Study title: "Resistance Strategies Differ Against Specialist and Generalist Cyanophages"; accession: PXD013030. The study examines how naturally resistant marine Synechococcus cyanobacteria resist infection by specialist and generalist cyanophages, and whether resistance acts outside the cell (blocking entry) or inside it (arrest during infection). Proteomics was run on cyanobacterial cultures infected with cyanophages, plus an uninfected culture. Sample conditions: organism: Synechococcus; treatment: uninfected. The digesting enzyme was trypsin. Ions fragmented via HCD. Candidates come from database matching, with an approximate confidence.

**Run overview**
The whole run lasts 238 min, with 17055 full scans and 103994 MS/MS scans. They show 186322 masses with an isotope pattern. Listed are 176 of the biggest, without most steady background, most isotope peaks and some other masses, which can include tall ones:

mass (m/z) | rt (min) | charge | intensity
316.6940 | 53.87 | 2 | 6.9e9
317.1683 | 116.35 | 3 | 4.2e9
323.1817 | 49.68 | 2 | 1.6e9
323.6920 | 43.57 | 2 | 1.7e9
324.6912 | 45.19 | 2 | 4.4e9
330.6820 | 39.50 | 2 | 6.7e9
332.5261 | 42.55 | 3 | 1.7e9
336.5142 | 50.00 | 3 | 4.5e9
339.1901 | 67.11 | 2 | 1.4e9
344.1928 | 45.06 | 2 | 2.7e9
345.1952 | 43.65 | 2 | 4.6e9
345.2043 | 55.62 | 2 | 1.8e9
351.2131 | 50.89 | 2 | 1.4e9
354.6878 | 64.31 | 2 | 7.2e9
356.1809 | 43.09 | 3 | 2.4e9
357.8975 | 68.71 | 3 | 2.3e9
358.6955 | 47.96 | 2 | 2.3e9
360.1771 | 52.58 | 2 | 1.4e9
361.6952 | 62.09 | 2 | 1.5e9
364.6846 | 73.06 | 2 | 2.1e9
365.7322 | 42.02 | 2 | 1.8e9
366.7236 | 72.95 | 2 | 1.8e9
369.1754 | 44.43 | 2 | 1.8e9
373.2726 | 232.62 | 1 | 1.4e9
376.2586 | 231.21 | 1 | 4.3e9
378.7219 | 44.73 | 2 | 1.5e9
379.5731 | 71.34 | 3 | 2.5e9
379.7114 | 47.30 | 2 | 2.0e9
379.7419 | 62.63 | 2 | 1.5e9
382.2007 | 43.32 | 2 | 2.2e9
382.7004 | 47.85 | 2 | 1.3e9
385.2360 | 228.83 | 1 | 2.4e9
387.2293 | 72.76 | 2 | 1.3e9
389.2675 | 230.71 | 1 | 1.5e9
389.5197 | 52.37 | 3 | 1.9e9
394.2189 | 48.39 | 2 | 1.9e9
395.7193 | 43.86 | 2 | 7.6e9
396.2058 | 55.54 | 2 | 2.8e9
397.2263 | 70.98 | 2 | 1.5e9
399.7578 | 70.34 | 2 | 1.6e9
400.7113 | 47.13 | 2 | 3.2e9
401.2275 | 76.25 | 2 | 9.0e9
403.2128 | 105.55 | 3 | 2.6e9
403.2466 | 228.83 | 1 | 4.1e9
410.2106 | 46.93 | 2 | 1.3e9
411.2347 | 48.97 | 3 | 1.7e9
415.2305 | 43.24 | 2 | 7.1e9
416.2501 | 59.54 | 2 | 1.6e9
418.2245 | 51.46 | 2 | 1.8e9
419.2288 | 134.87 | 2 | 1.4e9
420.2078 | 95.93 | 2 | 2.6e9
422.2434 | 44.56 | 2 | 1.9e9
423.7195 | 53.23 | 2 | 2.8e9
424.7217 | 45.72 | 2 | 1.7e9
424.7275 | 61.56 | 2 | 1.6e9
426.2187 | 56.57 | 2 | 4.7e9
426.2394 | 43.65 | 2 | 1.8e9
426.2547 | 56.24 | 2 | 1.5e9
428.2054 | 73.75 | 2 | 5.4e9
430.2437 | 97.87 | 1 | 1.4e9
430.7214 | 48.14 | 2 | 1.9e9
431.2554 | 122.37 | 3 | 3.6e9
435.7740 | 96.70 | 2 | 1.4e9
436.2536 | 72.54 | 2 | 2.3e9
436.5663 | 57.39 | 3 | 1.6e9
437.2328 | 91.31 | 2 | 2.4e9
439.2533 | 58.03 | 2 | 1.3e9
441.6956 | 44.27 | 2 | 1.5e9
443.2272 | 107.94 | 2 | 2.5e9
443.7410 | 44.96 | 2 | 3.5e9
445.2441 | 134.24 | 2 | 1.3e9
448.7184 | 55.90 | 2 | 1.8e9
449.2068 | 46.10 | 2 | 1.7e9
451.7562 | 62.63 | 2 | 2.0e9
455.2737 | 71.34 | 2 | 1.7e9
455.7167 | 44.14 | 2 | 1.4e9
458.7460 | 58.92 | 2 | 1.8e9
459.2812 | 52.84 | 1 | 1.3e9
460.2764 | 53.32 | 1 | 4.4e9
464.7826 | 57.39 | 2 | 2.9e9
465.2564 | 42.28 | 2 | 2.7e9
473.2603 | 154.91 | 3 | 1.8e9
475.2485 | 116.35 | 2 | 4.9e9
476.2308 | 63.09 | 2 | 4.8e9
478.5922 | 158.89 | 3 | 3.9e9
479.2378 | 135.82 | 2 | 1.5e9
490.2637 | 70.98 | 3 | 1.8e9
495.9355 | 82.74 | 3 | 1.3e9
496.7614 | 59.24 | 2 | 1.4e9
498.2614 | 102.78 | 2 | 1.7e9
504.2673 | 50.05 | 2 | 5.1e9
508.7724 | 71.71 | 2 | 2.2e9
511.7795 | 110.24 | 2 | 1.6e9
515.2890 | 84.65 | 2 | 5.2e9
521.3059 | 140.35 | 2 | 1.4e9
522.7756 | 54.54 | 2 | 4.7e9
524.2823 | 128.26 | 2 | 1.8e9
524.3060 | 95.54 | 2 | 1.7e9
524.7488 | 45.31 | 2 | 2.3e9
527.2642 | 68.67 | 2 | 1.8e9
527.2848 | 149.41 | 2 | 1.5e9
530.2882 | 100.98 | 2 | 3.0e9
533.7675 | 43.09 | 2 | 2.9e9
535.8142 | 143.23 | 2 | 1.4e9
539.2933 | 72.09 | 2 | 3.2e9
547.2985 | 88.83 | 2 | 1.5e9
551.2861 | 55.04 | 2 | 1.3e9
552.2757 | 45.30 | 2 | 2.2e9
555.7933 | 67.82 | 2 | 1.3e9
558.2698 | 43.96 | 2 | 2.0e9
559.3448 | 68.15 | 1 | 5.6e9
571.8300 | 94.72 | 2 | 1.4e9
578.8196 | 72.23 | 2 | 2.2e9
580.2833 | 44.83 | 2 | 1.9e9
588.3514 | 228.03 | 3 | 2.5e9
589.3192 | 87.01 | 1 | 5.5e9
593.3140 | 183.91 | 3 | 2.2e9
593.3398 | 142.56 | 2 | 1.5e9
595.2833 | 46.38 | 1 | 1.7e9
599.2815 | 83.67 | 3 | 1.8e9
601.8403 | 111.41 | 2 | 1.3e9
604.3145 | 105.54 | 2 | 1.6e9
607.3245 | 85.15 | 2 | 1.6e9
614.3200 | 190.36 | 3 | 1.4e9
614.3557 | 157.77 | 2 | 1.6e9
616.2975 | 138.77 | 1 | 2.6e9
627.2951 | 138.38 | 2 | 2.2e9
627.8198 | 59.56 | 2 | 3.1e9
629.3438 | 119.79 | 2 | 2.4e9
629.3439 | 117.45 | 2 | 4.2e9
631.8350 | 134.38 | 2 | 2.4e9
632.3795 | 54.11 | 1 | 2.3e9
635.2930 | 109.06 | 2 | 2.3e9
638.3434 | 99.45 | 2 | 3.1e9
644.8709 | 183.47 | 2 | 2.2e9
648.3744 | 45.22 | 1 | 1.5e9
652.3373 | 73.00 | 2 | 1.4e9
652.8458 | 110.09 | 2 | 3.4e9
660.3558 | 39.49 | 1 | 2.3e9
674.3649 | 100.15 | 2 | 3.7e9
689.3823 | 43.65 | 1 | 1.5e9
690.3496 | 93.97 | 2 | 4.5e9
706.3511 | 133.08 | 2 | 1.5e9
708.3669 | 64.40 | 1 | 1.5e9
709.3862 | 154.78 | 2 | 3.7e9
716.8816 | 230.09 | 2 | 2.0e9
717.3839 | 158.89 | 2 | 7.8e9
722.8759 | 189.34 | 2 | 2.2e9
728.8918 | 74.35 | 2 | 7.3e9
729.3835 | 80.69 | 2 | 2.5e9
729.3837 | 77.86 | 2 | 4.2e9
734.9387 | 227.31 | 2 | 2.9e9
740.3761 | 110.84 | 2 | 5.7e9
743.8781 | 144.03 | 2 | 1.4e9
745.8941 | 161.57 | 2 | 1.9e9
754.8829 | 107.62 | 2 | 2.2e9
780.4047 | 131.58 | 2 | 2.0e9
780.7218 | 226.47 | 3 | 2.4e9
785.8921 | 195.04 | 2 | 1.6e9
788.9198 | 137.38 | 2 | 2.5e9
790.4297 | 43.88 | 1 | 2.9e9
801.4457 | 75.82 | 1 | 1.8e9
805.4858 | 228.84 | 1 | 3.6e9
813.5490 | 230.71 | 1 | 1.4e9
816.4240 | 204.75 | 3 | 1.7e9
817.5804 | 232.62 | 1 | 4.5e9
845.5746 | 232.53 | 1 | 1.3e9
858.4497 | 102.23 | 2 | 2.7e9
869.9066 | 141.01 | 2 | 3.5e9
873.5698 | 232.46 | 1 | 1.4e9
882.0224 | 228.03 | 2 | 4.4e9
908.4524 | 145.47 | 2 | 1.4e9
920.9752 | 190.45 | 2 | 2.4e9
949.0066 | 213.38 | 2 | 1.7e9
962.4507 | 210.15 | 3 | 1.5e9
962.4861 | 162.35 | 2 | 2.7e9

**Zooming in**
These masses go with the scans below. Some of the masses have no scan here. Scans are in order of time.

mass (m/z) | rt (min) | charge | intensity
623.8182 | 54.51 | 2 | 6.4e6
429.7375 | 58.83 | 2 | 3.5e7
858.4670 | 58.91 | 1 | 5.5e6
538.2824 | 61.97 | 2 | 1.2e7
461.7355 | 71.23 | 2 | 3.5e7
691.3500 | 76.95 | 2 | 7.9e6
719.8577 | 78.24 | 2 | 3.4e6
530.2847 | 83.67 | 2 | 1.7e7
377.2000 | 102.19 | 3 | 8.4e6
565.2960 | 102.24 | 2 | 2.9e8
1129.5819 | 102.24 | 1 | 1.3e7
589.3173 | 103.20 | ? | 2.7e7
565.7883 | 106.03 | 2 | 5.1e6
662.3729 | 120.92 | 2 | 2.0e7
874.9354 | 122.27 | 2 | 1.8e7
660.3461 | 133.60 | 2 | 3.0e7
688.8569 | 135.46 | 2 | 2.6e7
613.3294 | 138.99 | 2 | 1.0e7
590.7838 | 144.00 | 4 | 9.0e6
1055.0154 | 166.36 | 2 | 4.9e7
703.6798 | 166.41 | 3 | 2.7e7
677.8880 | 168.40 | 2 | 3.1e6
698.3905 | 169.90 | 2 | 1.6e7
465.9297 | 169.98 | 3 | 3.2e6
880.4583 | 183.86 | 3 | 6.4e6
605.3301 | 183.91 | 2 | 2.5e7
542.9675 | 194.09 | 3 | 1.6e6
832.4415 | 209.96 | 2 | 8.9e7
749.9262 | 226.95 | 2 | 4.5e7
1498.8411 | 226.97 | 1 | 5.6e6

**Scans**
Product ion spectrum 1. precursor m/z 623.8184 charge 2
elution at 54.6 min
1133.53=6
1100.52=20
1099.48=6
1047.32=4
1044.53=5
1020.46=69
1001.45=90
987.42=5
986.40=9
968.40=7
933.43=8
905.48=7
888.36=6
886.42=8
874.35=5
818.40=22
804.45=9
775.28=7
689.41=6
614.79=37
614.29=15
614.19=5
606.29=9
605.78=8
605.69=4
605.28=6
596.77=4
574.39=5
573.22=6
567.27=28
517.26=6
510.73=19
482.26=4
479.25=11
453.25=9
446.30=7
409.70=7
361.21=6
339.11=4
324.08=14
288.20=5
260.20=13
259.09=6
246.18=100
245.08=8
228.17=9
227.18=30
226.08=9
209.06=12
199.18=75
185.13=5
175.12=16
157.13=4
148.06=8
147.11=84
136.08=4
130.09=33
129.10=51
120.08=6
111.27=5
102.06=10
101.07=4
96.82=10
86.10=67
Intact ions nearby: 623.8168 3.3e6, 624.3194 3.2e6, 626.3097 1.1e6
Interpretation: LLSDGERDDVK, probability 99%
Peak labels: 86.10 -> Imm-L/I | 102.06 -> Imm-E | 129.10 -> y1-H2O | 130.09 -> y1-NH3 | 147.11 -> y1 | 199.18 -> a2 | 227.18 -> b2 | 228.17 -> y2-H2O | 246.18 -> y2 | 361.21 -> y3 | 409.70 -> y7^2+ | 510.73 -> y9^2+ | 567.27 -> y10^2+ | 818.40 -> y7 | 886.42 -> b8 | 933.43 -> y8 | 1001.45 -> b9 | 1020.46 -> y9 | 1100.52 -> b10 | 1133.53 -> y10

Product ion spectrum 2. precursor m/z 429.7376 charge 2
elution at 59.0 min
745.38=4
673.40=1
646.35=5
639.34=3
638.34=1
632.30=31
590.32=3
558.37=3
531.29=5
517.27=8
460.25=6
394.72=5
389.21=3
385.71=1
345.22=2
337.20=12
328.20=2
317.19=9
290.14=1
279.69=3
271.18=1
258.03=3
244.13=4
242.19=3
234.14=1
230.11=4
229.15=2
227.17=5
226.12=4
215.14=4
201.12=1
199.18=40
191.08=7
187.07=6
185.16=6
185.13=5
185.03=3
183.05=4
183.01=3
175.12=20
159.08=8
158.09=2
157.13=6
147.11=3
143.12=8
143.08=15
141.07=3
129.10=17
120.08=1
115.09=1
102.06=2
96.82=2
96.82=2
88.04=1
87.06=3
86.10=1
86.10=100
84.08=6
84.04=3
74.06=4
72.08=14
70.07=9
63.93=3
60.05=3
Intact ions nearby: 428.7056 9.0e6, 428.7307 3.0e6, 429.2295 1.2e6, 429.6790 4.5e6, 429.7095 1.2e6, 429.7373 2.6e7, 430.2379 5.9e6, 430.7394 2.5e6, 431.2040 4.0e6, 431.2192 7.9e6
Interpretation: LIDQVDR, probability 99%
Peak labels: 72.08 -> Imm-V | 84.04 -> Imm-Q-NH3 | 86.10 -> Imm-L/I | 88.04 -> Imm-D | 158.09 -> y1-NH3 | 175.12 -> y1 | 199.18 -> a2 | 227.17 -> b2 | 290.14 -> y2 | 389.21 -> y3 | 517.27 -> y4 | 632.30 -> y5 | 745.38 -> y6

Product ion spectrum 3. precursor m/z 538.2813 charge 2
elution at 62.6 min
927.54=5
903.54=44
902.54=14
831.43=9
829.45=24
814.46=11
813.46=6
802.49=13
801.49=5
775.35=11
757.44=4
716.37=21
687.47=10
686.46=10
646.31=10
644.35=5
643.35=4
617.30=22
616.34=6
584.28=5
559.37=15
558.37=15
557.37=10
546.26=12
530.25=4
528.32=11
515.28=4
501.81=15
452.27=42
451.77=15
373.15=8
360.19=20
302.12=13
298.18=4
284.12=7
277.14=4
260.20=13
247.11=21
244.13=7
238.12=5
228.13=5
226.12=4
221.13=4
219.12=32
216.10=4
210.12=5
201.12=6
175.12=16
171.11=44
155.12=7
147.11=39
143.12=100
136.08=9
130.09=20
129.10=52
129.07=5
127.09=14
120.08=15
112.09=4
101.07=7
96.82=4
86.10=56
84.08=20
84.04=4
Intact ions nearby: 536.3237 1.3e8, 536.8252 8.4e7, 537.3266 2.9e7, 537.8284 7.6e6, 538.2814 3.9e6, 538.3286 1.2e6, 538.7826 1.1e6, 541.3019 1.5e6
Interpretation: M[Oxidation]VLVAGANER, probability 99%
Peak labels: 84.04 -> Imm-E-H2O | 86.10 -> Imm-L/I | 112.09 -> Imm-R-NH3 | 175.12 -> y1 | 219.12 -> a2 | 228.13 -> VAG internal | 247.11 -> b2 | 360.19 -> b3 | 546.26 -> y5 | 617.30 -> y6 | 716.37 -> y7 | 829.45 -> y8

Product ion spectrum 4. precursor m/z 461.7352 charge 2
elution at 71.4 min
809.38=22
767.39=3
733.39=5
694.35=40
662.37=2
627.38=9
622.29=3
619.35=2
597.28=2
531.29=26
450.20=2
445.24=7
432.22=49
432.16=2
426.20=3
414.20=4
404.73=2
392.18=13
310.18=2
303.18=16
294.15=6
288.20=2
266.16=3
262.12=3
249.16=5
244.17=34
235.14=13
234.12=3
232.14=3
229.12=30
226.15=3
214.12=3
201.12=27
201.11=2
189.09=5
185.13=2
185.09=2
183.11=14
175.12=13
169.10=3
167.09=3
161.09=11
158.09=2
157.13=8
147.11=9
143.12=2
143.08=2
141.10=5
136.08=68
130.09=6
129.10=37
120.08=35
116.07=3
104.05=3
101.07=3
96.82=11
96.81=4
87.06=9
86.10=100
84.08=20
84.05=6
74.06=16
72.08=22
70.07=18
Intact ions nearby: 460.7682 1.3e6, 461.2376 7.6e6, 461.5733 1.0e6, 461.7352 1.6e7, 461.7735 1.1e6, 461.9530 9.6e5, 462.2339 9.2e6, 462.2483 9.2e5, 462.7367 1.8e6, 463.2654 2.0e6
Interpretation: LDYVEAGR, probability 99%
Peak labels: 72.08 -> Imm-V | 84.05 -> Imm-E-H2O | 86.10 -> Imm-L/I | 136.08 -> Imm-Y | 158.09 -> y1-NH3 | 175.12 -> y1 | 201.12 -> a2 | 229.12 -> b2 | 232.14 -> y2 | 303.18 -> y3 | 392.18 -> b3 | 414.20 -> y4-H2O | 432.22 -> y4 | 531.29 -> y5 | 694.35 -> y6 | 809.38 -> y7

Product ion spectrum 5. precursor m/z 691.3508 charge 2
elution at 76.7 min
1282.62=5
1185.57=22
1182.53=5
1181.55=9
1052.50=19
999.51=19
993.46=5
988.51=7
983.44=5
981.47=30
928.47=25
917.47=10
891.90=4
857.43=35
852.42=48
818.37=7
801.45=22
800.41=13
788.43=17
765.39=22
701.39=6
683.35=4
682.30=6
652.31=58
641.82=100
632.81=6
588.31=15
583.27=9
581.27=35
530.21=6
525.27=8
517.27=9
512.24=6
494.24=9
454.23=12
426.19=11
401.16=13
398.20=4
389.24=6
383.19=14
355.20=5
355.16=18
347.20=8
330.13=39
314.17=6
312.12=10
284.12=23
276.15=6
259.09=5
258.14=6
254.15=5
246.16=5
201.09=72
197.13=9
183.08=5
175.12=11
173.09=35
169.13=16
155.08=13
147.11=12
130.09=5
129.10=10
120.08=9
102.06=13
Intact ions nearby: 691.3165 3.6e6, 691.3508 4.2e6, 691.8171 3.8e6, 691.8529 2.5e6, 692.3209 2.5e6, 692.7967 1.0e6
Interpretation: VPGEAAGPNAELEK, probability 99%
Peak labels: 102.06 -> Imm-E | 129.10 -> y1-H2O | 130.09 -> y1-NH3 | 147.11 -> y1 | 169.13 -> a2 | 197.13 -> b2 | 254.15 -> b3 | 258.14 -> y2-H2O | 276.15 -> y2 | 284.12 -> PGE internal | 314.17 -> AEL internal | 355.16 -> PGEA internal | 355.20 -> a4 | 383.19 -> b4 | 389.24 -> y3 | 454.23 -> b5 | 525.27 -> b6 | 632.81 -> y13-H2O^2+ | 641.82 -> y13^2+ | 800.41 -> y7 | 857.43 -> y8 | 928.47 -> y9 | 993.46 -> b11 | 999.51 -> y10 | 1185.57 -> y12 | 1282.62 -> y13
Probably co-isolated: AEEAESLASM[Oxidation]TAR, charge 2, m/z 691.32; its peaks: 175.12 -> y1 | 201.09 -> b2 | 246.16 -> y2 | 330.13 -> b3 | 347.20 -> y3 | 401.16 -> b4 | 494.24 -> y4 | 530.21 -> b5 | 581.27 -> y5 | 652.31 -> y6 | 765.39 -> y7 | 852.42 -> y8 | 981.47 -> y9 | 1052.50 -> y10 | 1181.55 -> y11

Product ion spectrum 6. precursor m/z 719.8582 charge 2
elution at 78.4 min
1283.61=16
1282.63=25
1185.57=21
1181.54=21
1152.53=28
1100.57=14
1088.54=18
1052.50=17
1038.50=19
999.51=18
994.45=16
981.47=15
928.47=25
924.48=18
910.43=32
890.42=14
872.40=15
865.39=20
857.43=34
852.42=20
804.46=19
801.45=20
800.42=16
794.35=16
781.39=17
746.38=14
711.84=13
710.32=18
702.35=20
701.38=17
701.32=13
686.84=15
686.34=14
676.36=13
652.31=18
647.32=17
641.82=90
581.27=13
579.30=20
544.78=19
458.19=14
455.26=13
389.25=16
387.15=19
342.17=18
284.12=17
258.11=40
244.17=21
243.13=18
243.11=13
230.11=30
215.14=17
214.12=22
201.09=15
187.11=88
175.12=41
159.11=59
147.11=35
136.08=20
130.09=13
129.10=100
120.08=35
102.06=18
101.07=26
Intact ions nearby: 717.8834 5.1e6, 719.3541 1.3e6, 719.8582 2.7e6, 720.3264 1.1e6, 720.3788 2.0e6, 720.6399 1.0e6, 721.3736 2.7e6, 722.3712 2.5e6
Compared with scan 5, the neutral mass is about 57.01 Da heavier. Recurring here: that scan's y1, y7, y8, y9, y10, y12, y13 and y13^2+.
Interpretation: [Carbamidomethyl]-VPGEAAGPNAELEK, probability 90%
Peak labels: 102.06 -> Imm-E | 129.10 -> a1 | 130.09 -> y1-NH3 | 147.11 -> y1 | 258.11 -> GEA internal | 284.12 -> PGE internal | 641.82 -> y13^2+ | 686.34 -> y6-NH3 | 800.42 -> y7 | 857.43 -> y8 | 928.47 -> y9 | 999.51 -> y10 | 1185.57 -> y12 | 1282.63 -> y13

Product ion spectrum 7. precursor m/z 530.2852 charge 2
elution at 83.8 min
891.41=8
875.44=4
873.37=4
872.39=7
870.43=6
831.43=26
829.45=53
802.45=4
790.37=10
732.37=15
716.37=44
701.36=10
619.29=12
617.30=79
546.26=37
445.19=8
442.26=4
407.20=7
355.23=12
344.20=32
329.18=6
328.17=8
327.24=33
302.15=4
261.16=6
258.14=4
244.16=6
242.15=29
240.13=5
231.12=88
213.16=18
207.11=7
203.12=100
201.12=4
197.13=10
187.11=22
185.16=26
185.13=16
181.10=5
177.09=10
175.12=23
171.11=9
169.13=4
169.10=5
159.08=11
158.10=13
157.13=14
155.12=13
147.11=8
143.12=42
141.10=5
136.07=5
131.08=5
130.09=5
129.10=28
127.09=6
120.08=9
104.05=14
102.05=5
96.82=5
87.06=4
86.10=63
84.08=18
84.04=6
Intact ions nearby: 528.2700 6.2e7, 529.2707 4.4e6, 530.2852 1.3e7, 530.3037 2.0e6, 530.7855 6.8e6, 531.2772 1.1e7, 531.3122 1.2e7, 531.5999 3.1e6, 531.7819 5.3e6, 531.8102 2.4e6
Compared with scan 3, this peptide measures about 15.99 Da lighter. Shared peaks include scan 3's y1, y5, y6, y7 and y8. Shifted by that mass: that scan's b2 to 231.12, b3 to 344.20.
Interpretation: MVLVAGANER, probability 99%
Peak labels: 84.04 -> Imm-E-H2O | 86.10 -> Imm-L/I | 87.06 -> Imm-N | 102.05 -> Imm-E | 104.05 -> Imm-M | 143.12 -> VA-CO internal | 171.11 -> VA internal | 175.12 -> y1 | 185.16 -> VL-CO internal | 203.12 -> a2 | 213.16 -> VL internal | 231.12 -> b2 | 344.20 -> b3 | 546.26 -> y5 | 617.30 -> y6 | 716.37 -> y7 | 829.45 -> y8

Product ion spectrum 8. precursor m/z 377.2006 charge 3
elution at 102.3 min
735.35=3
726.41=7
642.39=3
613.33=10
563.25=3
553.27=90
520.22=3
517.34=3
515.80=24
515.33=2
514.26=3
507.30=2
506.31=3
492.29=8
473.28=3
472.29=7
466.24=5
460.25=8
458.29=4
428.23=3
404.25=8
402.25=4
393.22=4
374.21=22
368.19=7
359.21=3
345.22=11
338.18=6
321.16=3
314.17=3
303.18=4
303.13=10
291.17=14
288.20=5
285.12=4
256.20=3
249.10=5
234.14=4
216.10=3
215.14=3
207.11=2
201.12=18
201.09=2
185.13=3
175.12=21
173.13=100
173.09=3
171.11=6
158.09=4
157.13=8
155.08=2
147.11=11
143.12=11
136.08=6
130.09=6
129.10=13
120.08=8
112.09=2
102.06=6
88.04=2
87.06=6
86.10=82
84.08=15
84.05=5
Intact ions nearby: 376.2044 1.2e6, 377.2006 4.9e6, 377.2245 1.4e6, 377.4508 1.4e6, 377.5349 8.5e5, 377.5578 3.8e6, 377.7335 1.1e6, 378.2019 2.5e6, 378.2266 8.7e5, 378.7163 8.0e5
Interpretation: EALVDEVAQR, probability 98%
Peak labels: 84.05 -> Imm-E-H2O | 86.10 -> Imm-L/I | 88.04 -> Imm-D | 102.06 -> a1 | 112.09 -> Imm-R-NH3 | 158.09 -> y1-NH3 | 173.09 -> a2 | 175.12 -> y1 | 201.09 -> b2 | 303.18 -> y2 | 314.17 -> b3 | 374.21 -> y3 | 473.28 -> y4
Probably co-isolated: VDRLELLGSK, charge 3, m/z 377.22; its peaks: 147.11 -> y1 | 234.14 -> y2 | 291.17 -> y3 | 404.25 -> y4 | 517.34 -> y5 | 613.33 -> b5 | 726.41 -> b6

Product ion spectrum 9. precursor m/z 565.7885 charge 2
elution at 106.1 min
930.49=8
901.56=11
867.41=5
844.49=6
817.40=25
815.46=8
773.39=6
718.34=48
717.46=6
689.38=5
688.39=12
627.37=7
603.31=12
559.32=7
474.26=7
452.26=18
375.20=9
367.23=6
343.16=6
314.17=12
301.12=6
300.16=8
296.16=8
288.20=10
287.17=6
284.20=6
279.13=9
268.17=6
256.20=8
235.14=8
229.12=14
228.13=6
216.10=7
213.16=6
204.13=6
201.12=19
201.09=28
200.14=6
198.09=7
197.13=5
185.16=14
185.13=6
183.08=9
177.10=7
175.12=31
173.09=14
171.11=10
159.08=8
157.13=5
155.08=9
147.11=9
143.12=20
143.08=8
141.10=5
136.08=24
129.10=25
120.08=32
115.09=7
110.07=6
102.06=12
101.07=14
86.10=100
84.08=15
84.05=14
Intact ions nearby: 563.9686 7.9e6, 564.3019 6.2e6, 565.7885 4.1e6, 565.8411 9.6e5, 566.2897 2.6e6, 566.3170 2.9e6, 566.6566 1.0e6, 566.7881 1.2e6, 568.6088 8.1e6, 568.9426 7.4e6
Relative to scan 8, this peptide measures about 0.98 Da heavier. Shared peaks include that scan's b2, b3 and y1. Shifted by that mass: scan 8's y3 to 375.20, y4 to 474.26.
Interpretation: EALVDEVAQ[Deamidated]R, probability 98%
Peak labels: 84.05 -> Imm-E-H2O | 86.10 -> Imm-L/I | 102.06 -> a1 | 173.09 -> a2 | 175.12 -> y1 | 183.08 -> b2-H2O | 201.09 -> b2 | 284.20 -> ALV internal | 296.16 -> b3-H2O | 300.16 -> EVA internal | 314.17 -> b3 | 375.20 -> y3 | 474.26 -> y4 | 603.31 -> y5 | 718.34 -> y6 | 817.40 -> y7 | 930.49 -> y8

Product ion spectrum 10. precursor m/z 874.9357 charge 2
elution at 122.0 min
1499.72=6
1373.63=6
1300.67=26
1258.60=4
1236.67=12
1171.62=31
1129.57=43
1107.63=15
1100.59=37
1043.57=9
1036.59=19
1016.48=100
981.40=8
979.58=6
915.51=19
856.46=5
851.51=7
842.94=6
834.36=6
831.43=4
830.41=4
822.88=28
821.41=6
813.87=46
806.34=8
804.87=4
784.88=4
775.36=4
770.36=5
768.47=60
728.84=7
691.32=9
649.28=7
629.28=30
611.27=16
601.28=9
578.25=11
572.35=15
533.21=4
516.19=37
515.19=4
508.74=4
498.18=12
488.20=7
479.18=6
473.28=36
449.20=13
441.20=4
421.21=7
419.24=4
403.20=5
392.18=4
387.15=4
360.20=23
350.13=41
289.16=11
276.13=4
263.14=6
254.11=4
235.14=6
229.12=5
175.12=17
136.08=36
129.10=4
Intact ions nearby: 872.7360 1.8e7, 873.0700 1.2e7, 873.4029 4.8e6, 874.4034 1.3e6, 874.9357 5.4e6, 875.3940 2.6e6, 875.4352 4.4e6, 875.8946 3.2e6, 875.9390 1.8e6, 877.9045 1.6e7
Interpretation: ADYVEAGQM[Oxidation]PVVLANR, probability 99%
Peak labels: 136.08 -> Imm-Y | 175.12 -> y1 | 229.12 -> VE internal | 235.14 -> YV-CO internal | 263.14 -> YV internal | 289.16 -> y2 | 350.13 -> b3 | 360.20 -> y3 | 392.18 -> YVE internal | 421.21 -> a4 | 449.20 -> b4 | 473.28 -> y4 | 572.35 -> y5 | 578.25 -> b5 | 649.28 -> b6 | 768.47 -> y7 | 830.41 -> y15-H2O^2+ | 834.36 -> b8 | 851.51 -> y8-CH4SO | 915.51 -> y8 | 981.40 -> b9 | 1036.59 -> y10-CH4SO | 1043.57 -> y9 | 1100.59 -> y10 | 1107.63 -> y11-CH4SO | 1171.62 -> y11 | 1236.67 -> y12-CH4SO | 1300.67 -> y12

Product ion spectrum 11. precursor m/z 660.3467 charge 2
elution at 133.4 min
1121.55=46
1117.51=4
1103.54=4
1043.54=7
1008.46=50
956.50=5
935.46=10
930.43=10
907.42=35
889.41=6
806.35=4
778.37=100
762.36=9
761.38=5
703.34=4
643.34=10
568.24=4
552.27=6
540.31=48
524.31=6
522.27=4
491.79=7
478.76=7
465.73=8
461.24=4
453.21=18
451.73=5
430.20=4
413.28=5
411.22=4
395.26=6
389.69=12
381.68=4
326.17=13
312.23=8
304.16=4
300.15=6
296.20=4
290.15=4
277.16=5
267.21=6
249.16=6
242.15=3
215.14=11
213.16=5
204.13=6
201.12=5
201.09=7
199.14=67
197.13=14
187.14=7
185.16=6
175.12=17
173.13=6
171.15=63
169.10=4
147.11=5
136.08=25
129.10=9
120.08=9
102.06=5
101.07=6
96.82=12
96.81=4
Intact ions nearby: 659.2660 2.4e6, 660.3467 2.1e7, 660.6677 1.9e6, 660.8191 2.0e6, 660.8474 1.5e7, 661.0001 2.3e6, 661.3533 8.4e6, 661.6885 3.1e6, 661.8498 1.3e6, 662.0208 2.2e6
Interpretation: VVLTEPLDYDR, probability 99%
Peak labels: 102.06 -> Imm-E | 136.08 -> Imm-Y | 171.15 -> a2 | 175.12 -> y1 | 185.16 -> VL-CO internal | 187.14 -> LT-CO internal | 197.13 -> LT-H2O internal | 199.14 -> b2 | 213.16 -> VL internal | 215.14 -> LT internal | 290.15 -> y2 | 312.23 -> b3 | 326.17 -> PLD internal | 389.69 -> y6^2+ | 395.26 -> b4-H2O | 413.28 -> b4 | 453.21 -> y3 | 524.31 -> b5-H2O | 552.27 -> y9-H2O^2+ | 568.24 -> y4 | 778.37 -> y6 | 889.41 -> y7-H2O | 907.42 -> y7 | 1008.46 -> y8 | 1103.54 -> y9-H2O | 1121.55 -> y9

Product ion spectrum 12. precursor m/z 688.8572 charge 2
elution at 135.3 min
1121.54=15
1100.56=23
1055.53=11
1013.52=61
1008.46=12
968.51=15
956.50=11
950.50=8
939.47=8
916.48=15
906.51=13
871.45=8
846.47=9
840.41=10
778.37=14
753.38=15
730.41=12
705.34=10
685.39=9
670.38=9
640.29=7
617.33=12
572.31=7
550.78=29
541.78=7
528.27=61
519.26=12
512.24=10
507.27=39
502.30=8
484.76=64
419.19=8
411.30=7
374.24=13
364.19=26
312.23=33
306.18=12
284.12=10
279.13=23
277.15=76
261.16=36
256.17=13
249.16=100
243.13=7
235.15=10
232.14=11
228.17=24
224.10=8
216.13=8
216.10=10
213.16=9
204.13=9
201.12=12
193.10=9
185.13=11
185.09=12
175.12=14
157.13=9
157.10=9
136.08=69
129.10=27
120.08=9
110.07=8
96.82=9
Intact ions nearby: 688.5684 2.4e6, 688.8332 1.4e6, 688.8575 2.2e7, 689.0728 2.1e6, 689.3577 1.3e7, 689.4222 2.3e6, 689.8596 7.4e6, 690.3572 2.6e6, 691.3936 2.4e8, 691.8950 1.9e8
Compared with scan 11, this peptide measures about 57.02 Da heavier. The peaks in common include that scan's y1, y6, y8 and y9. Shifted by that mass: that scan's b2 to 256.17.
Interpretation: [Carbamidomethyl]-VVLTEPLDYDR, probability 55%
Peak labels: 129.10 -> a1 | 136.08 -> Imm-Y | 157.10 -> b1 | 175.12 -> y1 | 228.17 -> a2 | 256.17 -> b2 | 778.37 -> y6 | 1008.46 -> y8 | 1121.54 -> y9

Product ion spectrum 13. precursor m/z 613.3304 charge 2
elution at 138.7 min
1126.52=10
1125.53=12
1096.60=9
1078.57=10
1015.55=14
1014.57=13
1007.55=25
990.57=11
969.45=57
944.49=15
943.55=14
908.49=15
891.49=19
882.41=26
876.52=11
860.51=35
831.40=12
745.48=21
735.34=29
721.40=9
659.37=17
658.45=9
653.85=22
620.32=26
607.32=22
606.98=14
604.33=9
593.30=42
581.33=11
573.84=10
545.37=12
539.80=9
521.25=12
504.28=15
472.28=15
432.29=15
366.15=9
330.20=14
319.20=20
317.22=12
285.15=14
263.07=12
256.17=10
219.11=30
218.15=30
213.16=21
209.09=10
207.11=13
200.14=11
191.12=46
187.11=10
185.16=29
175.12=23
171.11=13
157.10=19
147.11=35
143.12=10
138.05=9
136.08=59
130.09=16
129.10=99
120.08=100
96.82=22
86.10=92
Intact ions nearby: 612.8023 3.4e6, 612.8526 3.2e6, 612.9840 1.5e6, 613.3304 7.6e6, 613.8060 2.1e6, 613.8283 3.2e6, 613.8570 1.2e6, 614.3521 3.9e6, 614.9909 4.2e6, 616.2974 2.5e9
Interpretation: FAM[Oxidation]DSLLLTAK, probability 99%
Peak labels: 86.10 -> Imm-L/I | 120.08 -> Imm-F | 129.10 -> y1-H2O | 130.09 -> y1-NH3 | 147.11 -> y1 | 191.12 -> a2 | 200.14 -> y2-H2O | 218.15 -> y2 | 219.11 -> b2 | 319.20 -> y3 | 366.15 -> b3 | 432.29 -> y4 | 472.28 -> y9-CH4SO^2+ | 504.28 -> y9^2+ | 539.80 -> y10^2+ | 545.37 -> y5 | 581.33 -> prec-CH4SO^2+ | 604.33 -> prec-H2O^2+ | 658.45 -> y6 | 745.48 -> y7 | 860.51 -> y8 | 943.55 -> y9-CH4SO | 1007.55 -> y9 | 1015.55 -> b10-CH4SO | 1078.57 -> y10
Probably co-isolated: VGVSFDVQSMR, charge 2, m/z 612.80; its peaks: 157.10 -> b2 | 175.12 -> y1 | 256.17 -> b3 | 521.25 -> y4 | 620.32 -> y5 | 735.34 -> y6 | 882.41 -> y7 | 969.45 -> y8 | 1125.53 -> y10

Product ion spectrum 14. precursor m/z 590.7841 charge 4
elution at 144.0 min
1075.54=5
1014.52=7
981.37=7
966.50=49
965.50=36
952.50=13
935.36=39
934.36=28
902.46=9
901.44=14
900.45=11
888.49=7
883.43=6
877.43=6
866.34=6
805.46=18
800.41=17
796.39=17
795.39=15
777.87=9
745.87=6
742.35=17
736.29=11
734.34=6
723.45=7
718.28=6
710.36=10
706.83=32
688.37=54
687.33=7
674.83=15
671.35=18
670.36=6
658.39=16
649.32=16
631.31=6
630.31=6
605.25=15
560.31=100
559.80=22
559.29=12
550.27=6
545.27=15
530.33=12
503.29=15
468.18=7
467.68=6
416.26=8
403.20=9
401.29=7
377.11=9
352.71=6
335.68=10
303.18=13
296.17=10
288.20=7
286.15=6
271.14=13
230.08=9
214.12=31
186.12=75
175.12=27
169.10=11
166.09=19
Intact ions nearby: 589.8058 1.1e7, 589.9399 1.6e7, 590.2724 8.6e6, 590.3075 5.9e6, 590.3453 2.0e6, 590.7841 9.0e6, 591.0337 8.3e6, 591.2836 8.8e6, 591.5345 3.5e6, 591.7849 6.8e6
Interpretation: AALM[Oxidation]AAFNAADDPM[Oxidation]DRLEIHR, probability 90%
Peak labels: 175.12 -> y1 | 403.20 -> b4 | 545.27 -> b6 | 649.32 -> y10^2+ | 674.83 -> y11-CH4SO^2+ | 706.83 -> y11^2+ | 710.36 -> y12-CH4SO^2+ | 742.35 -> y12^2+ | 745.87 -> y13-CH4SO^2+ | 777.87 -> y13^2+ | 877.43 -> b9

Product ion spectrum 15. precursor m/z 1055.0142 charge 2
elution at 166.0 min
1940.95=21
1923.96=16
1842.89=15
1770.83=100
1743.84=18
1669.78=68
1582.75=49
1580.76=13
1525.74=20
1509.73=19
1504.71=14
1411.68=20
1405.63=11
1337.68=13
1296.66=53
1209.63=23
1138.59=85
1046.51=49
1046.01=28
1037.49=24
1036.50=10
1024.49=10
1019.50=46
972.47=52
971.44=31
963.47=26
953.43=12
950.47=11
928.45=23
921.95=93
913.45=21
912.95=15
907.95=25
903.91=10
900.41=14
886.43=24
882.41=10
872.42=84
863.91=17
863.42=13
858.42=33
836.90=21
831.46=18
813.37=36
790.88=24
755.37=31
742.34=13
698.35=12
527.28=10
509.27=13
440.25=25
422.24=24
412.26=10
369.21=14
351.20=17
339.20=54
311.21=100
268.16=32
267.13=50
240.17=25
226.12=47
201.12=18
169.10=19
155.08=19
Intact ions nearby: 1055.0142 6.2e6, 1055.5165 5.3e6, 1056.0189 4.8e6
Interpretation: APGITSGNDSAPLRGDAYVTF, probability 99%
Peak labels: 155.08 -> PG internal | 169.10 -> b2 | 201.12 -> VT internal | 226.12 -> b3 | 267.13 -> y2 | 268.16 -> PGI internal | 311.21 -> a4 | 339.20 -> b4 | 369.21 -> PGIT internal | 422.24 -> b5-H2O | 440.25 -> b5 | 509.27 -> b6-H2O | 527.28 -> b6 | 698.35 -> b8 | 755.37 -> b16^2+ | 790.88 -> b17^2+ | 813.37 -> b9 | 863.42 -> b18-H2O^2+ | 863.91 -> b18-NH3^2+ | 872.42 -> b18^2+ | 900.41 -> b10 | 912.95 -> b19-H2O^2+ | 913.45 -> b19-NH3^2+ | 921.95 -> b19^2+ | 928.45 -> y8 | 953.43 -> b11-H2O | 963.47 -> b20-H2O^2+ | 971.44 -> b11 | 1019.50 -> y20^2+ | 1046.01 -> prec-H2O^2+ | 1046.51 -> prec-NH3^2+ | 1138.59 -> y10 | 1209.63 -> y11 | 1296.66 -> y12 | 1337.68 -> b14 | 1411.68 -> y13 | 1509.73 -> b16 | 1525.74 -> y14 | 1580.76 -> b17 | 1582.75 -> y15 | 1669.78 -> y16 | 1743.84 -> b18 | 1770.83 -> y17 | 1842.89 -> b19 | 1940.95 -> y19

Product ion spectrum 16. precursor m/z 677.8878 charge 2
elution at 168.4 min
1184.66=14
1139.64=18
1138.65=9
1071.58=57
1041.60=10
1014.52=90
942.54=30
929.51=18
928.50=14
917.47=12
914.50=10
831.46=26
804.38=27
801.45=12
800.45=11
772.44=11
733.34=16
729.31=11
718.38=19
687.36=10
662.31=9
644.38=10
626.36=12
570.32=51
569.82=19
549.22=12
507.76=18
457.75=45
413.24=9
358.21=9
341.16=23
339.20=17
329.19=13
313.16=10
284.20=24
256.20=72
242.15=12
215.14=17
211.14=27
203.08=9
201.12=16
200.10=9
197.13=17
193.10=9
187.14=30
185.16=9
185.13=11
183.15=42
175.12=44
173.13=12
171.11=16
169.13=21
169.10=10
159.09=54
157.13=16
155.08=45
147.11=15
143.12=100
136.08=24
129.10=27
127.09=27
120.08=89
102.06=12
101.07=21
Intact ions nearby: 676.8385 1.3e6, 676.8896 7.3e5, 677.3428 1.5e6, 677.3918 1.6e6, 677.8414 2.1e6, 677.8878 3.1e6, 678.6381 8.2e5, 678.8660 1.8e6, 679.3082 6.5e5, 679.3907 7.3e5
Interpretation: [Carbamidomethyl]-ILEGLQLQLDR, probability 85%
Peak labels: 101.07 -> Imm-Q | 102.06 -> Imm-E | 143.12 -> a1 | 171.11 -> b1 | 175.12 -> y1 | 256.20 -> a2 | 284.20 -> b2 | 413.24 -> b3 | 626.36 -> y5-H2O | 772.44 -> y6 | 942.54 -> y8 | 1071.58 -> y9 | 1184.66 -> y10

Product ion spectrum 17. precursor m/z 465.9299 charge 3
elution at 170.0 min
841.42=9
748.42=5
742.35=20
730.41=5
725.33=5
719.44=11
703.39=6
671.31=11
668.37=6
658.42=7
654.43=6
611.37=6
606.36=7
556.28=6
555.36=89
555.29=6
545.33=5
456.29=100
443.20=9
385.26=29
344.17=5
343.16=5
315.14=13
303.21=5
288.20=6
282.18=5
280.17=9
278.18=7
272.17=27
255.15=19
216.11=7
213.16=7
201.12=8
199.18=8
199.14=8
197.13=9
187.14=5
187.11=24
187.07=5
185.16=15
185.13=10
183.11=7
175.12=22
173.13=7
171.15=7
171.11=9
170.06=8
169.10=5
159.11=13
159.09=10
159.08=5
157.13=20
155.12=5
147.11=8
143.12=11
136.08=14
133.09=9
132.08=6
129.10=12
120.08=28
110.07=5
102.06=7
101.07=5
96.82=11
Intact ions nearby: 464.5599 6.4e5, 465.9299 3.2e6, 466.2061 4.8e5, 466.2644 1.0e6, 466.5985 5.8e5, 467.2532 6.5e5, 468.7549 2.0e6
Interpretation: WQQLDAVVAIPR, probability 99%
Peak labels: 101.07 -> Imm-Q | 143.12 -> AV-CO internal | 157.13 -> AI-CO internal | 159.08 -> DA-CO internal | 159.09 -> Imm-W | 171.11 -> AV internal | 171.15 -> VV-CO internal | 175.12 -> y1 | 185.13 -> AI internal | 187.07 -> DA internal | 199.14 -> VV internal | 255.15 -> y2-NH3 | 272.17 -> y2 | 278.18 -> y5^2+ | 282.18 -> AIP internal | 315.14 -> b2 | 385.26 -> y3 | 443.20 -> b3 | 456.29 -> y4 | 555.36 -> y5 | 654.43 -> y6 | 671.31 -> b5 | 725.33 -> b6-NH3 | 742.35 -> b6 | 841.42 -> b7

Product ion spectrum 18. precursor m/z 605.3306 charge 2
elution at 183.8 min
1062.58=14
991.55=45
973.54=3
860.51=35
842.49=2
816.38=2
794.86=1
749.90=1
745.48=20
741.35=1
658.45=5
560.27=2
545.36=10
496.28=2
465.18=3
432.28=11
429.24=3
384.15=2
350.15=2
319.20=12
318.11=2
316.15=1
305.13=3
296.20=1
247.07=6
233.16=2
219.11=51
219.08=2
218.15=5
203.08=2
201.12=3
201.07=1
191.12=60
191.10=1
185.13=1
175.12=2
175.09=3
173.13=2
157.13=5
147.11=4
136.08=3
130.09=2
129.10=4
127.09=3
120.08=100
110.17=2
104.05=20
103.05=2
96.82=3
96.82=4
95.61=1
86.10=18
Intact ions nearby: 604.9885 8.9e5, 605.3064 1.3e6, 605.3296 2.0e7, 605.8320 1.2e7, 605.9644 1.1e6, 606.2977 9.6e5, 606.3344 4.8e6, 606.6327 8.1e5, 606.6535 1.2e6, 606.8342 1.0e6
Relative to scan 13, this peptide measures about 16.00 Da lighter. Recurring here: scan 13's y1, y2, y3, y4, y5, y6, y7 and y8. Shifted by that mass, divided by the ion's charge: scan 13's b3 to 350.15, y9 to 991.55, y9^2+ to 496.28, y10 to 1062.58.
Interpretation: FAMDSLLLTAK, probability 99%
Peak labels: 86.10 -> Imm-L/I | 104.05 -> Imm-M | 120.08 -> Imm-F | 129.10 -> y1-H2O | 130.09 -> y1-NH3 | 147.11 -> y1 | 175.09 -> AM-CO internal | 191.12 -> a2 | 201.12 -> y2-NH3 | 203.08 -> AM internal | 218.15 -> y2 | 219.08 -> MD-CO internal | 219.11 -> b2 | 247.07 -> MD internal | 316.15 -> DSL internal | 318.11 -> AMD internal | 319.20 -> y3 | 350.15 -> b3 | 429.24 -> DSLL internal | 432.28 -> y4 | 465.18 -> b4 | 496.28 -> y9^2+ | 545.36 -> y5 | 658.45 -> y6 | 745.48 -> y7 | 842.49 -> y8-H2O | 860.51 -> y8 | 973.54 -> y9-H2O | 991.55 -> y9 | 1062.58 -> y10

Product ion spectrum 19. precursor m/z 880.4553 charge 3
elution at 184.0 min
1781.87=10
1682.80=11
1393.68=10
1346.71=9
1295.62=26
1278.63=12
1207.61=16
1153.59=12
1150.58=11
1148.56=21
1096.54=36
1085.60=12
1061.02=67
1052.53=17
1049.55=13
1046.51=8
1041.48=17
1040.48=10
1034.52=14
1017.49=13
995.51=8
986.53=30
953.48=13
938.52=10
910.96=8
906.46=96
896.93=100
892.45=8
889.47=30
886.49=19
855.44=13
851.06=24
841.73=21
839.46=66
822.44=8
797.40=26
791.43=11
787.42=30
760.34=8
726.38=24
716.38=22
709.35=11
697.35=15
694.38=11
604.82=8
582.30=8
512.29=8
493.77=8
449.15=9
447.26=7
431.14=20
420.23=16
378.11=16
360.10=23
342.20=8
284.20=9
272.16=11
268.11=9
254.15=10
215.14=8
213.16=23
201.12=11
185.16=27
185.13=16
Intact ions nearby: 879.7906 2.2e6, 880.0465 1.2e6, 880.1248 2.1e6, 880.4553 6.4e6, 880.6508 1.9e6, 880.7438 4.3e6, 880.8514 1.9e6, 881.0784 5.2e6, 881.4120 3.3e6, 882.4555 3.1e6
Interpretation: VLAYVWLPPEQSPQHPYLGEASR selected as M+2, probability 90%
Peak labels: 185.16 -> a2 | 213.16 -> b2 | 284.20 -> b3 | 447.26 -> b4 | 892.45 -> y8 | 896.93 -> y16^2+ | 953.48 -> y17^2+ | 1046.51 -> y18^2+

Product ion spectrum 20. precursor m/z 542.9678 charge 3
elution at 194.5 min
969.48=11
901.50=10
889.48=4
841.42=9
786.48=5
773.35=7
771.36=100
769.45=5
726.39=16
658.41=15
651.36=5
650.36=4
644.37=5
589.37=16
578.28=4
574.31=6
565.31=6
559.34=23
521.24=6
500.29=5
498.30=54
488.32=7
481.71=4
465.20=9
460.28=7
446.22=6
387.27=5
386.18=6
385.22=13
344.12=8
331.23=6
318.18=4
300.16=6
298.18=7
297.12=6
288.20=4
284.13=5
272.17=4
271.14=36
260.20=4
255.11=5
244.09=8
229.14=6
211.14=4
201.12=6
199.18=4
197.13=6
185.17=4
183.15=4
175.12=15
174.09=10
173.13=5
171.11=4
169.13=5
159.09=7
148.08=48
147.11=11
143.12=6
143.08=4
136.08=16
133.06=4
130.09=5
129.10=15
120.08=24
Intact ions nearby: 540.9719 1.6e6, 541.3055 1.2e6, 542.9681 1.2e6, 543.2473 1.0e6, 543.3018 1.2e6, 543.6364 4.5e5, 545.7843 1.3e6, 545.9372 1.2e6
Interpretation: RLDLPMDQVVEALK, probability 99%
Peak labels: 129.10 -> y1-H2O | 130.09 -> y1-NH3 | 147.11 -> y1 | 260.20 -> y2 | 298.18 -> b5^2+ | 300.16 -> VEA internal | 331.23 -> y3 | 385.22 -> b3 | 460.28 -> y4 | 498.30 -> b4 | 559.34 -> y5 | 565.31 -> y10^2+ | 658.41 -> y6 | 726.39 -> b6 | 769.45 -> y7-NH3 | 786.48 -> y7 | 841.42 -> b7 | 901.50 -> y8 | 969.48 -> b8

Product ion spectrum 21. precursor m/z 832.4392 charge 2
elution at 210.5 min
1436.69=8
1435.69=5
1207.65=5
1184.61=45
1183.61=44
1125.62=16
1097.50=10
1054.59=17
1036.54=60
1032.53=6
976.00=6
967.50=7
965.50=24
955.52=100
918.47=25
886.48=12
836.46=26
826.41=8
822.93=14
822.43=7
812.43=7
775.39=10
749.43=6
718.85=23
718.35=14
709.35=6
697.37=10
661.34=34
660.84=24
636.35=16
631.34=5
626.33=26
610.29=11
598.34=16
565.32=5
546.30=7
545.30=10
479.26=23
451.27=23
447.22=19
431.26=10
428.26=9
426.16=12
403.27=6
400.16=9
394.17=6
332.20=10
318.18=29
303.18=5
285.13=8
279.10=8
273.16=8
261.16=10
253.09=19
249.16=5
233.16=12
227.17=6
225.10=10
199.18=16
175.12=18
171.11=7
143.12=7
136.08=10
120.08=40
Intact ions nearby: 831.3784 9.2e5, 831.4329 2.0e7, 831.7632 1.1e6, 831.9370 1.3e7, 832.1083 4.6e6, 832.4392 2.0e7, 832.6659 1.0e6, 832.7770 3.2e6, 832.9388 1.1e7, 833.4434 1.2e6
Interpretation: YDFLAVPVVDLEQR, probability 99%
Peak labels: 120.08 -> Imm-F | 136.08 -> Imm-Y | 175.12 -> y1 | 279.10 -> b2 | 303.18 -> y2 | 332.20 -> FLA internal | 426.16 -> b3 | 431.26 -> FLAV internal | 447.22 -> DFLA internal | 545.30 -> y4 | 610.29 -> b5 | 955.52 -> y8 | 1054.59 -> y9 | 1125.62 -> y10
Probably co-isolated: LLDHFAESIANYLR, charge 2, m/z 831.44; its peaks: 227.17 -> b2 | 451.27 -> y3 | 479.26 -> b4 | 626.33 -> b5 | 636.35 -> y5 | 697.37 -> b6 | 749.43 -> y6 | 826.41 -> b7 | 836.46 -> y7 | 965.50 -> y8 | 1036.54 -> y9 | 1183.61 -> y10 | 1435.69 -> y12

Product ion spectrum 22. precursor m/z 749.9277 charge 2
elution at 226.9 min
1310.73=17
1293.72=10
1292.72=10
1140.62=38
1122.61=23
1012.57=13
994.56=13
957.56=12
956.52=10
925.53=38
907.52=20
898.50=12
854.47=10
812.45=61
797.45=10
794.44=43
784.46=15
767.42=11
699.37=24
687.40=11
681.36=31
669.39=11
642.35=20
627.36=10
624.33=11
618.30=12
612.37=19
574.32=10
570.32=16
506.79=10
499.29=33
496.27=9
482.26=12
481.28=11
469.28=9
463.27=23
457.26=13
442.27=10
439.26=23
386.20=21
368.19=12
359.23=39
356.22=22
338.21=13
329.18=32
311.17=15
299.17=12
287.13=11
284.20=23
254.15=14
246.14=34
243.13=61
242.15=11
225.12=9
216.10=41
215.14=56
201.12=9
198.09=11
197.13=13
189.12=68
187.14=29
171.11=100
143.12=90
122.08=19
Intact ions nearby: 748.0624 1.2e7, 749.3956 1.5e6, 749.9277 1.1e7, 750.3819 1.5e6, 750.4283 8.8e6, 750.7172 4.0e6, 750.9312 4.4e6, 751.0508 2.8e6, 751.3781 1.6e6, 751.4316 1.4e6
Interpretation: ELLTGQGILSQIGLG, probability 99%
Peak labels: 171.11 -> y2-H2O | 189.12 -> y2 | 198.09 -> SQ-H2O internal | 201.12 -> LS internal | 215.14 -> a2 | 216.10 -> SQ internal | 225.12 -> b2-H2O | 242.15 -> QI internal | 243.13 -> b2 | 246.14 -> y3 | 284.20 -> GIL internal | 287.13 -> TGQ internal | 299.17 -> QGI internal | 311.17 -> LSQ-H2O internal | 329.18 -> LSQ internal | 338.21 -> b3-H2O | 356.22 -> b3 | 359.23 -> y4 | 386.20 -> SQIG internal | 439.26 -> b4-H2O | 442.27 -> ILSQ internal | 496.27 -> b5-H2O | 574.32 -> y6 | 624.33 -> b6-H2O | 642.35 -> b6 | 669.39 -> y7-H2O | 681.36 -> b7-H2O | 687.40 -> y7 | 699.37 -> b7 | 784.46 -> a8 | 794.44 -> b8-H2O | 812.45 -> b8 | 907.52 -> b9-H2O | 925.53 -> b9 | 994.56 -> b10-H2O | 1012.57 -> b10 | 1122.61 -> b11-H2O | 1140.62 -> b11 | 1292.72 -> b13-H2O | 1293.72 -> b13-H2O isotope | 1310.73 -> b13

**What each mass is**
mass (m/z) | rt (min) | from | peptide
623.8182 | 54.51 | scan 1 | LLSDGERDDVK
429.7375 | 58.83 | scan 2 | LIDQVDR
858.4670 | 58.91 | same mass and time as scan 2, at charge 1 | LIDQVDR
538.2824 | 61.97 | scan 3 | M[Oxidation]VLVAGANER
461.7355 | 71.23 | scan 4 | LDYVEAGR
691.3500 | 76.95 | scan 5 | VPGEAAGPNAELEK
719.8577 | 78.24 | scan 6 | [Carbamidomethyl]-VPGEAAGPNAELEK
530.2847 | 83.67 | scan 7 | MVLVAGANER
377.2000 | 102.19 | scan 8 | EALVDEVAQR
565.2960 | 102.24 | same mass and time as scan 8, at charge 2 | EALVDEVAQR
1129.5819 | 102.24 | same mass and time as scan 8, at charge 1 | EALVDEVAQR
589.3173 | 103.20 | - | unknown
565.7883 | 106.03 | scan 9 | EALVDEVAQ[Deamidated]R
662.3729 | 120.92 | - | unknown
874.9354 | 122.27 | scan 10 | ADYVEAGQM[Oxidation]PVVLANR
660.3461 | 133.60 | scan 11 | VVLTEPLDYDR
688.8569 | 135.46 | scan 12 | [Carbamidomethyl]-VVLTEPLDYDR (uncertain)
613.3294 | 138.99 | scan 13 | FAM[Oxidation]DSLLLTAK
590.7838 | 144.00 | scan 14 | AALM[Oxidation]AAFNAADDPM[Oxidation]DRLEIHR
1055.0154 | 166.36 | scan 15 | APGITSGNDSAPLRGDAYVTF
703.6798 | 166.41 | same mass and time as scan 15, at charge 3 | APGITSGNDSAPLRGDAYVTF
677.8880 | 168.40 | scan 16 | [Carbamidomethyl]-ILEGLQLQLDR
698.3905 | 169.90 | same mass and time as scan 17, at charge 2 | WQQLDAVVAIPR
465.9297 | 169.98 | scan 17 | WQQLDAVVAIPR
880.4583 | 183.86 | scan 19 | VLAYVWLPPEQSPQHPYLGEASR selected as M+2
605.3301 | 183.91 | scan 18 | FAMDSLLLTAK
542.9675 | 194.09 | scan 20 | RLDLPMDQVVEALK
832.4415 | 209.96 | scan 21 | YDFLAVPVVDLEQR
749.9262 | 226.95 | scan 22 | ELLTGQGILSQIGLG
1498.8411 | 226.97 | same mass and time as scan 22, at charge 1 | ELLTGQGILSQIGLG